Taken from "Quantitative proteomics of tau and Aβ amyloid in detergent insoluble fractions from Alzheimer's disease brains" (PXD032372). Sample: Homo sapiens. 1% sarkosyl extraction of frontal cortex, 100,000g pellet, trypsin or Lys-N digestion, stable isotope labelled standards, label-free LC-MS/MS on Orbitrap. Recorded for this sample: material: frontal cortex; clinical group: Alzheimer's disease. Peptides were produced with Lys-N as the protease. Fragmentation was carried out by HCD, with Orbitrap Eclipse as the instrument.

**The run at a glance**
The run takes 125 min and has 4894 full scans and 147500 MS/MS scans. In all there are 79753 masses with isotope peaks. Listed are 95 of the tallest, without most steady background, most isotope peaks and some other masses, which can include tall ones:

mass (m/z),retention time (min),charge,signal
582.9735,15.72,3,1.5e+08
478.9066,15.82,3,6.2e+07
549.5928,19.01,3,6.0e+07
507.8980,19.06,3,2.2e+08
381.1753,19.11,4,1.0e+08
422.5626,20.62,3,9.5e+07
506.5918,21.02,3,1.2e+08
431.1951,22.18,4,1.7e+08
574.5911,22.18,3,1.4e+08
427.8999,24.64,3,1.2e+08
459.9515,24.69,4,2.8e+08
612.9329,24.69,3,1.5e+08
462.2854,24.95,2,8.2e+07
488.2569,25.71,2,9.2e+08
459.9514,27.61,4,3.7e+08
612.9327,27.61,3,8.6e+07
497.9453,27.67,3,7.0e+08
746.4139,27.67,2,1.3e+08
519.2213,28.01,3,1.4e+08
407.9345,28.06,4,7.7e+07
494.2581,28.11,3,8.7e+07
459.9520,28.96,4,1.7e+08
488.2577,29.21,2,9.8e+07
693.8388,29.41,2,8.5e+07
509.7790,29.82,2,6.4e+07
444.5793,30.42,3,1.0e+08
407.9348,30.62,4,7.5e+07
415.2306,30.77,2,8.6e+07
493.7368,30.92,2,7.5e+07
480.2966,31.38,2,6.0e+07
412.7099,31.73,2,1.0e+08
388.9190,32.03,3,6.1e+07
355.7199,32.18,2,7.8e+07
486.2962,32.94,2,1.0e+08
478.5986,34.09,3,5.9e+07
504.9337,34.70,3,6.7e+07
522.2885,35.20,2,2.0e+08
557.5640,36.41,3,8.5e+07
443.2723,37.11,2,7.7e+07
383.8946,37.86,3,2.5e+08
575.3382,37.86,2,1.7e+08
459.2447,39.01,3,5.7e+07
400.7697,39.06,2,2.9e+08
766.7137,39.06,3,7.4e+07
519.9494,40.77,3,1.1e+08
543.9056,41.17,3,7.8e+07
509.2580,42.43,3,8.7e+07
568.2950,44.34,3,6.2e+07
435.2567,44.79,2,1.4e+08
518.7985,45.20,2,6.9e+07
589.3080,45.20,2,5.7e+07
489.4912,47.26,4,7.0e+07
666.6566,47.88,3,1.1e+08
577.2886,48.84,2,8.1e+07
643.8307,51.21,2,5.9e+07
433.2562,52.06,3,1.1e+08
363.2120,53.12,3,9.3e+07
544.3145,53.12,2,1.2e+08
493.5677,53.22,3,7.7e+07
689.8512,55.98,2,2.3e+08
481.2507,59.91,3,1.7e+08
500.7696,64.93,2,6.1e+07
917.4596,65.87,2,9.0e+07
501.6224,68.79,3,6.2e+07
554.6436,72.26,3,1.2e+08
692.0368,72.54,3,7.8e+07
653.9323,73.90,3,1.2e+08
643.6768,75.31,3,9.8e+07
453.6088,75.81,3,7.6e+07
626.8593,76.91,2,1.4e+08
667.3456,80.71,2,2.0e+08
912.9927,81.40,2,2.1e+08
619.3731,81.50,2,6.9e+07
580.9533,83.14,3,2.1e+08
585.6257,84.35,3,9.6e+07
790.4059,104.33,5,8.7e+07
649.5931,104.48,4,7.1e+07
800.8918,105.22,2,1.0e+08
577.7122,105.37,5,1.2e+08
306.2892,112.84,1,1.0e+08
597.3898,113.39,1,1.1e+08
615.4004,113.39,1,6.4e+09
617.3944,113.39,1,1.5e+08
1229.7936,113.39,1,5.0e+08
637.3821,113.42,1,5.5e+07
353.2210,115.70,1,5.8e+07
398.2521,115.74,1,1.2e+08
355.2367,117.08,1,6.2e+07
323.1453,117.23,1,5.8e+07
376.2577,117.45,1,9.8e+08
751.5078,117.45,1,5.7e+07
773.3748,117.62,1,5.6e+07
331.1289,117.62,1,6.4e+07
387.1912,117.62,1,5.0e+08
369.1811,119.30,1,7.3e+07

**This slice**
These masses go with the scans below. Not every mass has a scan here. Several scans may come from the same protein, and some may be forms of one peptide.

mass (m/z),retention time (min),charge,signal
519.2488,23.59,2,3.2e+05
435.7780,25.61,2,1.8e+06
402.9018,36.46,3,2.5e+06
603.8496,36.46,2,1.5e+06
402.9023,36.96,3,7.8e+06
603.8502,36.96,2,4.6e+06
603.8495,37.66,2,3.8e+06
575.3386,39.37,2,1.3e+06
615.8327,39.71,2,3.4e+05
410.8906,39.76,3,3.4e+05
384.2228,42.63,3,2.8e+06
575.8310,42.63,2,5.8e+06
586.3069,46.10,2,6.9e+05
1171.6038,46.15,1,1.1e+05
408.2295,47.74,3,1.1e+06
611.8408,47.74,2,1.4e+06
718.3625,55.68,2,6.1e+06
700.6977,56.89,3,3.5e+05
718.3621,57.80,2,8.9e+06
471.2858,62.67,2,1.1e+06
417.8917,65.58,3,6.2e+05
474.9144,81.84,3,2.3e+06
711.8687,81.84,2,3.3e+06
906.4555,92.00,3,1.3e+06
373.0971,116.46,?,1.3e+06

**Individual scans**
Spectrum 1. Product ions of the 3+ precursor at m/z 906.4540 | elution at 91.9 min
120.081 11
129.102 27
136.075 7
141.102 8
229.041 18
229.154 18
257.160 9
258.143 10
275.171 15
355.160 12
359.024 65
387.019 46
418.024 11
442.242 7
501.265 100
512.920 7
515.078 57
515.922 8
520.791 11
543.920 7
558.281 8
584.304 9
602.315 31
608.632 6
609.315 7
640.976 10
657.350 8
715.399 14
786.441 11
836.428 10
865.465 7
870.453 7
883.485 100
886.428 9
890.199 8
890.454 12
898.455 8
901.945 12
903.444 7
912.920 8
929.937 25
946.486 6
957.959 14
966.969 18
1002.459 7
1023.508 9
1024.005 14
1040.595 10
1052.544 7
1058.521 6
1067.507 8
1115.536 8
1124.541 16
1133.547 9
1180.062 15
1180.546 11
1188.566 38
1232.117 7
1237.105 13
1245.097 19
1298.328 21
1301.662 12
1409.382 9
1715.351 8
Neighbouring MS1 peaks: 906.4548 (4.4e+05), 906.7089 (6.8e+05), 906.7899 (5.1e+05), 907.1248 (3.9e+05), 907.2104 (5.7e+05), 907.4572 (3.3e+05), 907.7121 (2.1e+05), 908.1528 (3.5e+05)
Fragment matches:
  229.154 y2+ +LP
  257.160 b2+ +KQ
  1040.595 b9+
  520.791 b9++
  657.350 b11++ +IC[+57.0215]
  836.428 b14++ +TEQ
  966.969 b16++ +C[+57.0215]T
  1023.508 b17++ +L
  1124.541 b19++ +SD
  1188.566 b20++ +Q
  1245.097 b21++ +L
  1301.662 b22++ +L
  120.081 b2-H2O++
  957.959 b16-H2O++
  1058.521 b18-NH3++
  1115.536 b19-H2O++
  1180.062 b20-NH3++
  1024.005 b17++ isotope
Best candidate: KQARNLITDIC[+57.0215]TEQC[+57.0215]TLSDQLLP (fairly high, 90%)

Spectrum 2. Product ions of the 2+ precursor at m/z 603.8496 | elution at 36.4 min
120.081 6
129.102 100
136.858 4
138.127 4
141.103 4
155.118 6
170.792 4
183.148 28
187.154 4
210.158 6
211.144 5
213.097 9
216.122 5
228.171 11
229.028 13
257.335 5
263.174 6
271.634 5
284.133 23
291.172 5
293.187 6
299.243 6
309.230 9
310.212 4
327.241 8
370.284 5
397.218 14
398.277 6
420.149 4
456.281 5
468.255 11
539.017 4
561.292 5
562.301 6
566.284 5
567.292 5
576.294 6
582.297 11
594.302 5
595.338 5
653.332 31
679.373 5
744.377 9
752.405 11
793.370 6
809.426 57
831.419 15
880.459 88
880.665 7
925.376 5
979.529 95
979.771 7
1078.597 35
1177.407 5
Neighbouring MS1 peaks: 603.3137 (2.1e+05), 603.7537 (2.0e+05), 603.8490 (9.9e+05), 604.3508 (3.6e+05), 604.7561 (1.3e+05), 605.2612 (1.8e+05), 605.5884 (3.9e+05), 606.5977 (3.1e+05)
Fragment matches:
  213.097 y1+ +H[+57.0215]
  284.133 y2+ +A
  397.218 y3+ +L
  468.255 y4+ +A
  582.297 y5+ +N
  653.332 y6+ +A
  752.405 y7+ +V
  809.426 y8+ +G
  880.459 y9+ +A
  979.529 y10+ +V
  1078.597 y11+ +V
  228.171 b2+ +KV
  327.241 b3+ +V
  398.277 b4+ +A
  210.158 b2-H2O+
  211.144 b2-NH3+
  309.230 b3-H2O+
  310.212 b3-NH3+
  299.243 a3+
  595.338 p-NH3++
Best candidate: KVVAGVANALAH[+57.0215] (fairly high, 90%)

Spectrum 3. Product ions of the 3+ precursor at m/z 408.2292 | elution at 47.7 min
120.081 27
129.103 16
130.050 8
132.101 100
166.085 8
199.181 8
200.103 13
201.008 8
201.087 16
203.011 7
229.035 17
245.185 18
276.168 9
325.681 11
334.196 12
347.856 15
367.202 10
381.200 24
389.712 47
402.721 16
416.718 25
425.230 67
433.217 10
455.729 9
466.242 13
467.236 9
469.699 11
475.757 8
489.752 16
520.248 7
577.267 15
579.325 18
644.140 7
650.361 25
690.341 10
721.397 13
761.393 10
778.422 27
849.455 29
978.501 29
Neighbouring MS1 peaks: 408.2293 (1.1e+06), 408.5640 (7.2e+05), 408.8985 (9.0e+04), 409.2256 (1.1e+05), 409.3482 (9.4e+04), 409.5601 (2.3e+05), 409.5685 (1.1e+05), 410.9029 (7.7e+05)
Fragment matches:
  132.101 y1+ +L
  245.185 y2+ +L
  466.242 b4+
  579.325 b5+ +L
  650.361 b6+ +A
  325.681 b6++
  778.422 b7+ +Q
  389.712 b7++
  849.455 b8+ +A
  425.230 b8++
  978.501 b9+ +E
  489.752 b9++
  761.393 b7-NH3+
  381.200 b7-NH3++
  416.718 b8-NH3++
  367.202 a3+
  200.103 int AQ
  201.087 int AE
Best candidate: KEHALAQAELL (high, 99%)

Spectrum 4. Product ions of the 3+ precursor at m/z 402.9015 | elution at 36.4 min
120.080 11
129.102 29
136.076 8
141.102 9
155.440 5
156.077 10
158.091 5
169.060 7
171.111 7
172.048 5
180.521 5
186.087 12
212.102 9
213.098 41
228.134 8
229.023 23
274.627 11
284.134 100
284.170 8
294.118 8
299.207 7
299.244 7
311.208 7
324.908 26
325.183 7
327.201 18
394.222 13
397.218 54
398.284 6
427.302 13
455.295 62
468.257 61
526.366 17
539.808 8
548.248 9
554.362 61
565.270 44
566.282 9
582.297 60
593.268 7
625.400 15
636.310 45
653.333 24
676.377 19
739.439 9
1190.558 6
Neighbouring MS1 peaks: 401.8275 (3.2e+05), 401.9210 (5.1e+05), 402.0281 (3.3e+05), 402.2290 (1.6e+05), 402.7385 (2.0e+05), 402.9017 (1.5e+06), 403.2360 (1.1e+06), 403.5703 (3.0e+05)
The same neutral mass as scan 2, in a different charge state and at about the same time. Shared peaks include that scan's y1+, y2+, y3+, y4+, y5+ and y6+.
Fragment matches:
  213.098 y1+ +H[+57.0215]
  284.134 y2+ +A
  397.218 y3+ +L
  468.257 y4+ +A
  582.297 y5+ +N
  653.333 y6+ +A
  455.295 b5+
  554.362 b6+ +V
  625.400 b7+ +A
  739.439 b8+ +N
  565.270 y5-NH3+
  636.310 y6-NH3+
  299.244 a3+
  427.302 a5+
  526.366 a6+
  158.091 int AN-CO
  171.111 int VA
  186.087 int AN
  228.134 int VAG
  327.201 int VVAG
Best candidate: KVVAGVANALAH[+57.0215] (medium, 75%)

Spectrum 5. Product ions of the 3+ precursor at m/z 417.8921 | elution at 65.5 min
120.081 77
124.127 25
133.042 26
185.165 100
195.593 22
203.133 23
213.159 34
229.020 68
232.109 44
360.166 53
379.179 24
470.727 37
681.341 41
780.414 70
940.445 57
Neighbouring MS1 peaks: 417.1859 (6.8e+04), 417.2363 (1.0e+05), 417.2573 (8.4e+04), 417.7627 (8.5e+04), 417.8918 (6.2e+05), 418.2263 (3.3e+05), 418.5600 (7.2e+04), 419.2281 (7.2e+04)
Fragment matches:
  360.166 y3+ +HFG
  681.341 y6+ +LAH
  780.414 y7+ +V
  940.445 y8+ +C[+57.0215]
  470.727 y8++
  213.159 b2+ +VL
  185.165 a2+
  120.081 immonium F
  133.042 immonium C(cam)
Best candidate: VLVC[+57.0215]VLAHHFG (high, 99%)

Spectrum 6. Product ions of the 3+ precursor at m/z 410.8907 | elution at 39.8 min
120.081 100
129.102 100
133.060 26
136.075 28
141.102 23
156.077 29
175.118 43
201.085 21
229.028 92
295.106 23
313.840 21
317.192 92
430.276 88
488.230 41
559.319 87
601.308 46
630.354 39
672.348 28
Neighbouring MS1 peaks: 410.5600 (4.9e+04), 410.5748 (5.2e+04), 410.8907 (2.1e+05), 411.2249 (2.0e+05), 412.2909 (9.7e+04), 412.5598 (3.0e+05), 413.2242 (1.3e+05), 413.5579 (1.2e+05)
Fragment matches:
  175.118 y1+ +R
  317.192 y3+ +AA
  430.276 y4+ +L
  559.319 y5+ +E
  630.354 y6+ +A
  488.230 b5+
  601.308 b6+ +L
  672.348 b7+ +A
  201.085 int AE
Best candidate: KC[+57.0215]AAGLAELAAR (high, 99%)

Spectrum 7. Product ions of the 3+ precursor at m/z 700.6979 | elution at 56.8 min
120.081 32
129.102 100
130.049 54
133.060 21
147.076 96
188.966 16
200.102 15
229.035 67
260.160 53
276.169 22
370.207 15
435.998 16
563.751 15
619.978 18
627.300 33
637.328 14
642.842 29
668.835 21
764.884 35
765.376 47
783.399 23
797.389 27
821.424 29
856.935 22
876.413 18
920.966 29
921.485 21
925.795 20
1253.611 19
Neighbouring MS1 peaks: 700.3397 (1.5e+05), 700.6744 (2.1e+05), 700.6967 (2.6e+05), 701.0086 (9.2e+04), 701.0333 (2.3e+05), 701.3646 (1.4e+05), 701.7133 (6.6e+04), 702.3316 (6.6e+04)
Fragment matches:
  147.076 y1+ +Q
  260.160 y2+ +L
  276.169 b2+ +KF
  821.424 b14++
  856.935 b15++ +A
  920.966 b16++ +Q
  130.049 y1-NH3+
  370.207 y3-H2O+
  200.102 int AQ
  120.081 immonium F
Best candidate: KFPAVETRNNN[+0.9840]QQLAQLQ (very low, 25%) or KFPAVETRN[+0.9840]NNQQLAQLQ (very low, 25%) or KFPAVETRNN[+0.9840]NQQLAQLQ (very low, 25%) or KFPAVETRNNNQ[+0.9840]QLAQLQ (very low, 5%)
Too few site-determining ions to place the modification firmly.

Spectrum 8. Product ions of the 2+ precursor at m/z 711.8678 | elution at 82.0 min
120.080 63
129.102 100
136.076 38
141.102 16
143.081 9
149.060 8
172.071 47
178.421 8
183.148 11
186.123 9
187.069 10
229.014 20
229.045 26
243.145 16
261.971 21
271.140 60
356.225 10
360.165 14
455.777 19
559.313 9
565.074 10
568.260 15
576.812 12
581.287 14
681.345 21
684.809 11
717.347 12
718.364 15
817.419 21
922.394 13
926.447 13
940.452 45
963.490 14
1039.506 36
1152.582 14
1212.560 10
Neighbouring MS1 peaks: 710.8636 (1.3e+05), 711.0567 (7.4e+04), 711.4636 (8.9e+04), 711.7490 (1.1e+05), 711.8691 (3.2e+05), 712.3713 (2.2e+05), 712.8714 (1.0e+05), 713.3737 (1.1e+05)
Relative to scan 5, the neutral mass is about 171.07 Da heavier. Recurring here: that scan's y3+, y6+ and y8+.
Fragment matches:
  360.165 y3+ +HFG
  568.260 y5+ +AH
  681.345 y6+ +L
  940.452 y8+ +C[+57.0215]V
  1039.506 y9+ +V
  1152.582 y10+ +L
  576.812 y10++
  172.071 b2+ +GN
  271.140 b3+ +V
  243.145 a3+
  120.080 immonium F
Best candidate: GNVLVC[+57.0215]VLAHHFG (high, 99%)

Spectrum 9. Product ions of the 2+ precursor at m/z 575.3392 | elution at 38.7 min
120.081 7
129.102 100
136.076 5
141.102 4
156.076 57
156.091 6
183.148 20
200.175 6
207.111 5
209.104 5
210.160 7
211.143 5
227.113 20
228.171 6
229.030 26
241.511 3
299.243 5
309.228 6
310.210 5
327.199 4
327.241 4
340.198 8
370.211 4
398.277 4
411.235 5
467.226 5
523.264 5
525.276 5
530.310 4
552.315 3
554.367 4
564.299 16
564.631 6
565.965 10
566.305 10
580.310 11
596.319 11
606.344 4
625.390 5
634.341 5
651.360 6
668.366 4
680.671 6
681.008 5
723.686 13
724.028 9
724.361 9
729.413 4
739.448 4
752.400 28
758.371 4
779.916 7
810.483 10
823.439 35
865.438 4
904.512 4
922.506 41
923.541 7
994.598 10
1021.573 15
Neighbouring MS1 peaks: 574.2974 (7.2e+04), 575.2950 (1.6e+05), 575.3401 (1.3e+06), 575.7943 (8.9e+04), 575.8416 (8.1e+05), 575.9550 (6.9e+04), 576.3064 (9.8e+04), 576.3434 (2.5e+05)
Relative to scan 2, the neutral mass is about 57.02 Da lighter. Recurring here: scan 2's b2+, b3+ and b4+. Moved by the same mass: scan 2's y1+ to 156.076, y2+ to 227.113, y3+ to 340.198, y4+ to 411.235, y5+ to 525.276.
Fragment matches:
  156.076 y1+ +H
  227.113 y2+ +A
  340.198 y3+ +L
  411.235 y4+ +A
  525.276 y5+ +N
  596.319 y6+ +A
  752.400 y8+ +GV
  823.439 y9+ +A
  922.506 y10+ +V
  1021.573 y11+ +V
  228.171 b2+ +KV
  327.241 b3+ +V
  398.277 b4+ +A
  554.367 b6+ +GV
  739.448 b8+ +AN
  810.483 b9+ +A
  994.598 b11+ +LA
  209.104 y2-H2O+
  210.160 b2-H2O+
  211.143 b2-NH3+
  309.228 b3-H2O+
  310.210 b3-NH3+
  200.175 a2+
  299.243 a3+
  370.211 int ANAL
Best candidate: KVVAGVANALAH (high, 99%)

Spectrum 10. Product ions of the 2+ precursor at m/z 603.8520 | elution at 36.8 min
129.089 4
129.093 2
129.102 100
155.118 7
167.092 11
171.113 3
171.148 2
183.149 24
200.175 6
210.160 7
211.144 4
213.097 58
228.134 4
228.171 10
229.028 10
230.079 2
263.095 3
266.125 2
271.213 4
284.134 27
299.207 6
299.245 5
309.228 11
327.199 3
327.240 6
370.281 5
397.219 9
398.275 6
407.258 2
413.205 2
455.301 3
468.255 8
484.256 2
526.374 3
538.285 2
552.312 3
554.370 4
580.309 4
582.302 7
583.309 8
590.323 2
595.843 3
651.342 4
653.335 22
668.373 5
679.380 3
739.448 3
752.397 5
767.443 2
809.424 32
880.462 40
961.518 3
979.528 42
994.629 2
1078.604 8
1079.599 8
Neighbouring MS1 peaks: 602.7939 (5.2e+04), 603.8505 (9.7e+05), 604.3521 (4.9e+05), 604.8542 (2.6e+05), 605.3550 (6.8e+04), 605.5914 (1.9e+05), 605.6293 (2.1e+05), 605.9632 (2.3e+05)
Same precursor as scan 2 and at about the same time. Shared peaks include scan 2's y4+, y5+, y6+, y7+, y8+, y9+, y10+ and y11+.
Fragment matches:
  213.097 y1+ +H[+57.0215]
  284.134 y2+ +A
  397.219 y3+ +L
  468.255 y4+ +A
  582.302 y5+ +N
  653.335 y6+ +A
  752.397 y7+ +V
  809.424 y8+ +G
  880.462 y9+ +A
  979.528 y10+ +V
  1078.604 y11+ +V
  228.171 b2+ +KV
  327.240 b3+ +V
  398.275 b4+ +A
  455.301 b5+ +G
  554.370 b6+ +V
  739.448 b8+ +AN
  266.125 y2-H2O+
  210.160 b2-H2O+
  211.144 b2-NH3+
  309.228 b3-H2O+
  200.175 a2+
  299.245 a3+
  370.281 a4+
  526.374 a6+
  171.113 int VA
  228.134 int VAG
  1079.599 y11+ isotope
Best candidate: KVVAGVANALAH[+57.0215] (fairly high, 90%)

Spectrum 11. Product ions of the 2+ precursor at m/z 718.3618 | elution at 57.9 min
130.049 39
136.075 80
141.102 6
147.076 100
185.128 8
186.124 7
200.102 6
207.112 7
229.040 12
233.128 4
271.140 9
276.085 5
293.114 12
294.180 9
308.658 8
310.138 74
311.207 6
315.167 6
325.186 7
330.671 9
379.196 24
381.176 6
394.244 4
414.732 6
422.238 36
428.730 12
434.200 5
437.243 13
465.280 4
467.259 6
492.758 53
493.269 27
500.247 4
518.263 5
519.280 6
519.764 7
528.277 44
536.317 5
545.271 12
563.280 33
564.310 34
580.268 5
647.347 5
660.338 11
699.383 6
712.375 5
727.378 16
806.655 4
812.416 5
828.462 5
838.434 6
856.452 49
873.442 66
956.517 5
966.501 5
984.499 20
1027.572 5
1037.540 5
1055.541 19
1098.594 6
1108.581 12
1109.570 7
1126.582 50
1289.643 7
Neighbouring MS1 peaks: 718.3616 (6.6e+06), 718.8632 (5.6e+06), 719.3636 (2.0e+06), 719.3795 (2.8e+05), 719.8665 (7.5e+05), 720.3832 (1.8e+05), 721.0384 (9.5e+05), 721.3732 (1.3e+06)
Fragment matches:
  147.076 y1+ +Q
  310.138 y2+ +Y
  381.176 y3+ +A
  580.268 y5+ +QA
  873.442 y8+ +PPV
  186.124 b2+ +GK
  315.167 b3+ +E
  563.280 b5+ +FT
  660.338 b6+ +P
  330.671 b6++
  379.196 b7++ +P
  856.452 b8+ +V
  428.730 b8++
  492.758 b9++ +Q
  1055.541 b10+ +A
  528.277 b10++
  1126.582 b11+ +A
  1289.643 b12+ +Y
  130.049 y1-NH3+
  293.114 y2-NH3+
  434.200 y4-H2O+
  545.271 b5-H2O+
  838.434 b8-H2O+
  966.501 b9-H2O+
  1037.540 b10-H2O+
  519.764 b10-NH3++
  1108.581 b11-H2O+
  828.462 a8+
  1098.594 a11+
  200.102 int QA
  271.140 int QAA
  294.180 int PPV
  325.186 int PVQ
  422.238 int PPVQ
  467.259 int PVQAA
  564.310 int PPVQAA
  136.075 immonium Y
Best candidate: GKEFTPPVQAAYQ (fairly high, 85%)

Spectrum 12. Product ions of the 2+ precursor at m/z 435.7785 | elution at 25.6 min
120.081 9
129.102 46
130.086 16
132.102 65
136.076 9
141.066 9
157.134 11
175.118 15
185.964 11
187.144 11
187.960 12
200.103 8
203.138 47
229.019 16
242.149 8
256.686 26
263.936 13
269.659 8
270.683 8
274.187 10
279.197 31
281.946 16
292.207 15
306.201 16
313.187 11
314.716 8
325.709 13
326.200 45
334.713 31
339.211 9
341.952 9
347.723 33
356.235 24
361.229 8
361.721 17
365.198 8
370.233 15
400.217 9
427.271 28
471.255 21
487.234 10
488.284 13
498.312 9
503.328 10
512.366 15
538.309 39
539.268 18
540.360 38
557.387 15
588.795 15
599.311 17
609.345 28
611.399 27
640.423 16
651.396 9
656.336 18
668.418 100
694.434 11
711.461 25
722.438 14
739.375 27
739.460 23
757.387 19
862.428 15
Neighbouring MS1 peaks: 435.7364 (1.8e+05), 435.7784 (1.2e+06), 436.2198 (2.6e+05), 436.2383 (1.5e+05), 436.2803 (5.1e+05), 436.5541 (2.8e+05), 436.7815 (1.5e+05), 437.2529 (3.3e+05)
Fragment matches:
  132.102 y1+ +L
  203.138 y2+ +A
  356.235 b3+ +KRA
  427.271 b4+ +A
  540.360 b5+ +L
  270.683 b5++
  668.418 b6+ +Q
  334.713 b6++
  739.460 b7+ +A
  370.233 b7++
  313.187 y3-H2O+
  339.211 b3-NH3+
  651.396 b6-NH3+
  325.709 b6-H2O++
  326.200 b6-NH3++
  361.229 b7-H2O++
  361.721 b7-NH3++
  512.366 a5+
  640.423 a6+
  711.461 a7+
Best candidate: KRAALQAL (fairly high, 85%)

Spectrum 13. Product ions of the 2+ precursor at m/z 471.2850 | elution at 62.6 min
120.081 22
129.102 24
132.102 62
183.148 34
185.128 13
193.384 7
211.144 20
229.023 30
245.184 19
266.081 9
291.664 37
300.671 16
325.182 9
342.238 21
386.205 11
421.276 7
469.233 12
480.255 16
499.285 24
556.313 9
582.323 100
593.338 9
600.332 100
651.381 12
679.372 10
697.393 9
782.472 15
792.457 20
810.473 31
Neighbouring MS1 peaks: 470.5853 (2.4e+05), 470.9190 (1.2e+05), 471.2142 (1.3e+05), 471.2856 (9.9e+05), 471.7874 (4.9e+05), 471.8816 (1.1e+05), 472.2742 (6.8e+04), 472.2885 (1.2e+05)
Fragment matches:
  132.102 y1+ +I
  245.184 y2+ +L
  342.238 y3+ +P
  386.205 b3+ +KEQ
  499.285 b4+ +L
  600.332 b5+ +T
  300.671 b5++
  697.393 b6+ +P
  810.473 b7+ +L
  582.323 b5-H2O+
  291.664 b5-H2O++
  679.372 b6-H2O+
  792.457 b7-H2O+
  782.472 a7+
  183.148 int PL-CO
  211.144 int PL
Best candidate: KEQLTPLI (high, 99%)

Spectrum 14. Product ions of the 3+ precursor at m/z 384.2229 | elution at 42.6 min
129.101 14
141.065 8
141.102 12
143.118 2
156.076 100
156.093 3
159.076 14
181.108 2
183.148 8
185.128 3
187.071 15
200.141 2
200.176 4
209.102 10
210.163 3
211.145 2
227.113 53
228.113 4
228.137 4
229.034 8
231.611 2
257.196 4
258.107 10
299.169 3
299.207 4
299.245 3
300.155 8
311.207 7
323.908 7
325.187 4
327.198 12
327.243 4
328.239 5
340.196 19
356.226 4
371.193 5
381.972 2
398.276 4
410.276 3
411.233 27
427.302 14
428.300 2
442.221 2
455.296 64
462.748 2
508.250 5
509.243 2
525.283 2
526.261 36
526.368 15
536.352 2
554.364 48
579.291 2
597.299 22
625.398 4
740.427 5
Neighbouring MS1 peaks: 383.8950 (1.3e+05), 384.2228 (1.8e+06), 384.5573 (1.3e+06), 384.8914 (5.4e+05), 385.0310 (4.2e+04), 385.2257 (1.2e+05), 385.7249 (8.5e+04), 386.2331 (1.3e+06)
Compared with scan 9, the neutral mass is about 0.98 Da heavier. Recurring here: that scan's b4+, b6+, y1+, y2+, y3+ and y4+. Moved by the same mass: that scan's b8+ to 740.427, y5+ to 526.261, y6+ to 597.299.
Fragment matches:
  156.076 y1+ +H
  227.113 y2+ +A
  340.196 y3+ +L
  411.233 y4+ +A
  526.261 y5+ +N[+0.9840]
  597.299 y6+ +A
  398.276 b4+
  455.296 b5+ +G
  554.364 b6+ +V
  625.398 b7+ +A
  740.427 b8+ +N[+0.9840]
  209.102 y2-H2O+
  211.145 b2-NH3+
  536.352 b6-H2O+
  200.176 a2+
  299.245 a3+
  427.302 a5+
  526.368 a6+
  159.076 int AN[+0.9840]-CO
  185.128 int AL
  187.071 int AN[+0.9840]
  258.107 int AN[+0.9840]A
  299.169 int AGVA
  300.155 int N[+0.9840]AL
  371.193 int AN[+0.9840]AL
Best candidate: KVVAGVAN[+0.9840]ALAH (high, 99%)

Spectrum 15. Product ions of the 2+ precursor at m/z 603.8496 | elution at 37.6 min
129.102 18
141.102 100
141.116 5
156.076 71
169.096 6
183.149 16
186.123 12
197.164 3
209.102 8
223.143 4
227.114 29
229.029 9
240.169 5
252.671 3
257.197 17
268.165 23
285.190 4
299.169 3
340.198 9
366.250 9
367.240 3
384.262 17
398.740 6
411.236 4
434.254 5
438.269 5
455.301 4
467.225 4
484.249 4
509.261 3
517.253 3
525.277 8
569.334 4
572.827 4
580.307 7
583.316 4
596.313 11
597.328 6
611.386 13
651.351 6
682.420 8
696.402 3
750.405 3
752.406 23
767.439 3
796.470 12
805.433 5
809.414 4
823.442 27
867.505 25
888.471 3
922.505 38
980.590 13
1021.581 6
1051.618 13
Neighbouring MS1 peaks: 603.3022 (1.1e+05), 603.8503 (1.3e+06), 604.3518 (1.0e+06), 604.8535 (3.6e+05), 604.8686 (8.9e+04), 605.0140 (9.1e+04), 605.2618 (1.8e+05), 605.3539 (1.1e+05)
Relative to scan 9, the neutral mass is about 57.02 Da heavier. Recurring here: that scan's y3+, y4+, y5+, y6+, y8+, y9+, y10+ and y11+. Shifted by that mass: that scan's b2+ to 285.190, b3+ to 384.262, b4+ to 455.301, b6+ to 611.386, b8+ to 796.470.
Fragment matches:
  156.076 y1+ +H
  227.114 y2+ +A
  340.198 y3+ +L
  411.236 y4+ +A
  525.277 y5+ +N
  596.313 y6+ +A
  752.406 y8+ +GV
  823.442 y9+ +A
  922.505 y10+ +V
  1021.581 y11+ +V
  186.123 b1+ +[+57.0215]-K
  285.190 b2+ +V
  384.262 b3+ +V
  455.301 b4+ +A
  611.386 b6+ +GV
  682.420 b7+ +A
  796.470 b8+ +N
  398.740 b8++
  867.505 b9+ +A
  434.254 b9++
  980.590 b10+ +L
  1051.618 b11+ +A
  209.102 y2-H2O+
  268.165 b2-NH3+
  366.250 b3-H2O+
  367.240 b3-NH3+
  438.269 b4-NH3+
  257.197 a2+
  299.169 int NAL
Best candidate: [+57.0215]-KVVAGVANALAH (medium, 70%) or K[+57.0215]VVAGVANALAH (very low, 20%)
Too few site-determining ions to place the modification firmly.

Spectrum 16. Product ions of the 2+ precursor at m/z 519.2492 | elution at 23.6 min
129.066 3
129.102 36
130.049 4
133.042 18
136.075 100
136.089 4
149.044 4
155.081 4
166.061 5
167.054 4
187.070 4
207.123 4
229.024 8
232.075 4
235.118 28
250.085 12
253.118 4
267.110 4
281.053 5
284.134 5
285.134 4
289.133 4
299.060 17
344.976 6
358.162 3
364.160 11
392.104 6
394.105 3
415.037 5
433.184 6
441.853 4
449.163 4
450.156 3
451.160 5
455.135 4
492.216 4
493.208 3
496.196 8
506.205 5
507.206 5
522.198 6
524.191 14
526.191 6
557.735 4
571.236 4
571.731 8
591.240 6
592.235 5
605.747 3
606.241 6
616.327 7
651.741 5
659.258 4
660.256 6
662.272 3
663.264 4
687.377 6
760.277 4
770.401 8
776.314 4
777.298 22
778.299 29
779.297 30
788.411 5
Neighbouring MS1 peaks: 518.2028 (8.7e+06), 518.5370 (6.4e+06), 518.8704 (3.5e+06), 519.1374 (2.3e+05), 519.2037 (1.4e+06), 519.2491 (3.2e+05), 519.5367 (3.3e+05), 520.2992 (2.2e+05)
Fragment matches:
  250.085 y2+ +C[+57.0215]A
  616.327 b6+
  687.377 b7+ +A
  788.411 b8+ +T
  232.075 y2-H2O+
  770.401 b8-H2O+
  133.042 immonium C(cam)
Best candidate: KALSTDATC[+57.0215]A (fairly high, 90%)
Likely co-fragmented peptide: KC[+57.0215]C[+57.0215]AAADPHEC[+57.0215]YA/3 at m/z 518.20, with y2+ 253.118, b2+ 289.133, b3+ 449.163, b5+ 591.240, b6+ 662.272, b7+ 777.298

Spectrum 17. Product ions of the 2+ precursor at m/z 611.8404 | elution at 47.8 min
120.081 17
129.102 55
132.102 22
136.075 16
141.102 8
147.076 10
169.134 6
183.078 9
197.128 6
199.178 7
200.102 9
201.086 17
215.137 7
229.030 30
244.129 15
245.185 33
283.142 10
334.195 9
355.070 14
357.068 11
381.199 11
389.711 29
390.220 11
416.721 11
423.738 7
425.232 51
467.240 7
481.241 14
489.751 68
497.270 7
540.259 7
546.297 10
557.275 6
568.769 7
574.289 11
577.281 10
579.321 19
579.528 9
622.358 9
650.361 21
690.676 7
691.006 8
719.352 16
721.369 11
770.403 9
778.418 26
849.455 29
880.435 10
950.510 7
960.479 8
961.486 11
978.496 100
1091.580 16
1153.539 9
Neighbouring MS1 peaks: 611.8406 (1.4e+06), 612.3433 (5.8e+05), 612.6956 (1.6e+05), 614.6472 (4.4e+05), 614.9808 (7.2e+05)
The same neutral mass as scan 3, at another charge and at about the same time. Shared peaks include that scan's b7+, b7++, b8+, b8++, b9+, b9++, y1+ and y2+.
Fragment matches:
  132.102 y1+ +L
  245.185 y2+ +L
  579.321 b5+
  650.361 b6+ +A
  778.418 b7+ +Q
  389.711 b7++
  849.455 b8+ +A
  425.232 b8++
  978.496 b9+ +E
  489.751 b9++
  1091.580 b10+ +L
  546.297 b10++
  381.199 b7-NH3++
  416.721 b8-NH3++
  960.479 b9-H2O+
  481.241 b9-NH3++
  200.102 int AQ
  201.086 int AE
Best candidate: KEHALAQAELL (high, 99%)

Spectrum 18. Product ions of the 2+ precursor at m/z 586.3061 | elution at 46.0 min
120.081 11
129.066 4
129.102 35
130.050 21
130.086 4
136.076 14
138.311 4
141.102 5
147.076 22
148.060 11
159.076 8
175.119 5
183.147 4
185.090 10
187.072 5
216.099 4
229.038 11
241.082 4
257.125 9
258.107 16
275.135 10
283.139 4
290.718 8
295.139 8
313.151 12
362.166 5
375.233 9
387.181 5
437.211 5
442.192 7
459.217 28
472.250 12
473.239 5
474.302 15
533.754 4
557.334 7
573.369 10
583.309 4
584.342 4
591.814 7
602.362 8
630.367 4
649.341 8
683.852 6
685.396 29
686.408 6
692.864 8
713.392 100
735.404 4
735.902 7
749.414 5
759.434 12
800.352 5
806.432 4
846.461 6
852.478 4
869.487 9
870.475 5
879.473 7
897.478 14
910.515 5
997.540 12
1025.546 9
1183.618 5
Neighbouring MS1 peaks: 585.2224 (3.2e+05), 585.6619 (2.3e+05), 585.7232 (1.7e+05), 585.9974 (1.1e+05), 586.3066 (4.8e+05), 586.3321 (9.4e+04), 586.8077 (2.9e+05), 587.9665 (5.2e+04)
Fragment matches:
  147.076 y1+ +Q
  275.135 y2+ +Q
  362.166 y3+ +S
  459.217 y4+ +P
  130.050 b1+ +[+42.0106]-S
  472.250 b4+ +RSV
  713.392 b6+ +LQ
  897.478 b8+ +PS
  1025.546 b9+ +Q
  129.066 y1-H2O+
  257.125 y2-H2O+
  258.107 y2-NH3+
  442.192 y4-NH3+
  879.473 b8-H2O+
  685.396 a6+
  869.487 a8+
  997.540 a9+
  295.139 int QPS-H2O
  313.151 int QPS
Best candidate: [+42.0106]-SRSVLQPSQQ (high, 99%)
Likely co-fragmented peptide: KRIPIEDGSGEVVLSR/3 at m/z 585.66, with y1+ 175.119, y3+ 375.233, y4+ 474.302, y5+ 573.369, y7+ 759.434, y8+ 846.461

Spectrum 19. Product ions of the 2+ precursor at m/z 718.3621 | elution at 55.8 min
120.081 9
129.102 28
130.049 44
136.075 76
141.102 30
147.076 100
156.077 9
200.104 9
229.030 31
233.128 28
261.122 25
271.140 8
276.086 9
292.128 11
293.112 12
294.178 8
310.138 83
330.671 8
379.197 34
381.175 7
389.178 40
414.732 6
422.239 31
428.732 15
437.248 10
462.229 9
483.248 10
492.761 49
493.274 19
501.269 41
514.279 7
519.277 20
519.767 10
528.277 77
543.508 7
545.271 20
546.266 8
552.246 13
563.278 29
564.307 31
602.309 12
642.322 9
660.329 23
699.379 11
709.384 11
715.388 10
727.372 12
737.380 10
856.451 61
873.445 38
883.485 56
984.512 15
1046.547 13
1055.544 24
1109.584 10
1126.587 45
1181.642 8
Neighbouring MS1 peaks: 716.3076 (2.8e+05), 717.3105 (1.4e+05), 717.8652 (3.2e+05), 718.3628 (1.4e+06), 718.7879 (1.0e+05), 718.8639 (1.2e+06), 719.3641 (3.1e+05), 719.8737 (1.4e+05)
Same precursor as scan 11, but 2 min earlier. The peaks in common include that scan's b9++, b10+, b10++, b11+, y1+, y2+, y3+ and y8+.
Fragment matches:
  147.076 y1+ +Q
  310.138 y2+ +Y
  381.175 y3+ +A
  873.445 y8+
  462.229 b4+
  563.278 b5+ +T
  660.329 b6+ +P
  330.671 b6++
  379.197 b7++ +P
  856.451 b8+ +V
  428.732 b8++
  984.512 b9+ +Q
  492.761 b9++
  1055.544 b10+ +A
  528.277 b10++
  1126.587 b11+ +A
  130.049 y1-NH3+
  292.128 y2-H2O+
  293.112 y2-NH3+
  545.271 b5-H2O+
  642.322 b6-H2O+
  519.277 b10-H2O++
  519.767 b10-NH3++
  200.104 int QA
  271.140 int QAA
  294.178 int PPV
  422.239 int PPVQ
  493.274 int PPVQA
  120.081 immonium F
  136.075 immonium Y
Best candidate: GKEFTPPVQAAYQ (medium, 65%) or KE[+57.0215]FTPPVQAAYQ (very low, 15%)
More than one peptide fits the precursor and some of the fragments.

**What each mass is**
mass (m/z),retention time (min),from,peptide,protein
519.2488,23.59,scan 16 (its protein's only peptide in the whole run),KALSTDATC[+57.0215]A,EPHA4 (rests on one peptide)
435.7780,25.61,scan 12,KRAALQAL,CHMP4B (or a close relative)
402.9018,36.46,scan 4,KVVAGVANALAH[+57.0215] (uncertain),"HBB (or a close relative), if the peptide is right"
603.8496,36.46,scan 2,KVVAGVANALAH[+57.0215],HBB (or a close relative)
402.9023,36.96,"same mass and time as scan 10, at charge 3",KVVAGVANALAH[+57.0215],HBB (or a close relative)
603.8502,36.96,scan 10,KVVAGVANALAH[+57.0215],HBB (or a close relative)
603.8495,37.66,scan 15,[+57.0215]-KVVAGVANALAH (site uncertain),HBB (or a close relative)
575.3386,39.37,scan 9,KVVAGVANALAH,HBB (or a close relative)
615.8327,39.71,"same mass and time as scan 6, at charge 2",KC[+57.0215]AAGLAELAAR,GPS1
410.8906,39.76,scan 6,KC[+57.0215]AAGLAELAAR,GPS1
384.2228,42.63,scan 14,KVVAGVAN[+0.9840]ALAH,HBB (or a close relative)
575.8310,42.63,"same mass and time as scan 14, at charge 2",KVVAGVAN[+0.9840]ALAH,HBB (or a close relative)
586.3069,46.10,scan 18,[+42.0106]-SRSVLQPSQQ,NCKAP1
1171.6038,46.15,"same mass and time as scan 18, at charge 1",[+42.0106]-SRSVLQPSQQ,NCKAP1
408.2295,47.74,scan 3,KEHALAQAELL,SCAMP1
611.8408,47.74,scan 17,KEHALAQAELL,SCAMP1
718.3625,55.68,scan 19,GKEFTPPVQAAYQ (uncertain),-
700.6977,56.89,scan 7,KFPAVETRNNN[+0.9840]QQLAQLQ (only a guess),"NCKAP1, if the peptide is right"
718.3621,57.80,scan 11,GKEFTPPVQAAYQ,-
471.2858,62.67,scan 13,KEQLTPLI,APOA2
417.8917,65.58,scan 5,VLVC[+57.0215]VLAHHFG,HBB (or a close relative)
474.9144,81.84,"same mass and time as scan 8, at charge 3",GNVLVC[+57.0215]VLAHHFG,HBB (or a close relative)
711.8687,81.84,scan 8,GNVLVC[+57.0215]VLAHHFG,HBB (or a close relative)
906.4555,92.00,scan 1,KQARNLITDIC[+57.0215]TEQC[+57.0215]TLSDQLLP,NCKAP1
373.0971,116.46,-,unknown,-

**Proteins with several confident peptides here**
- Scans 1 and 18: 2 peptides of Nck-associated protein 1 (NCKAP1, Q9Y2A7). These scans cover residues 2-11 and 608-630 of its 1128 residues. Scan 7 may belong here too.
- Scans 2, 5, 8, 9, 10, 14 and 15: 3 peptides of Hemoglobin subunit beta (HBB, P68871). These scans cover residues 108-120 and 133-144 of its 147 residues. 1 of the peptides could also come from a close relative. Scan 4 may belong here too.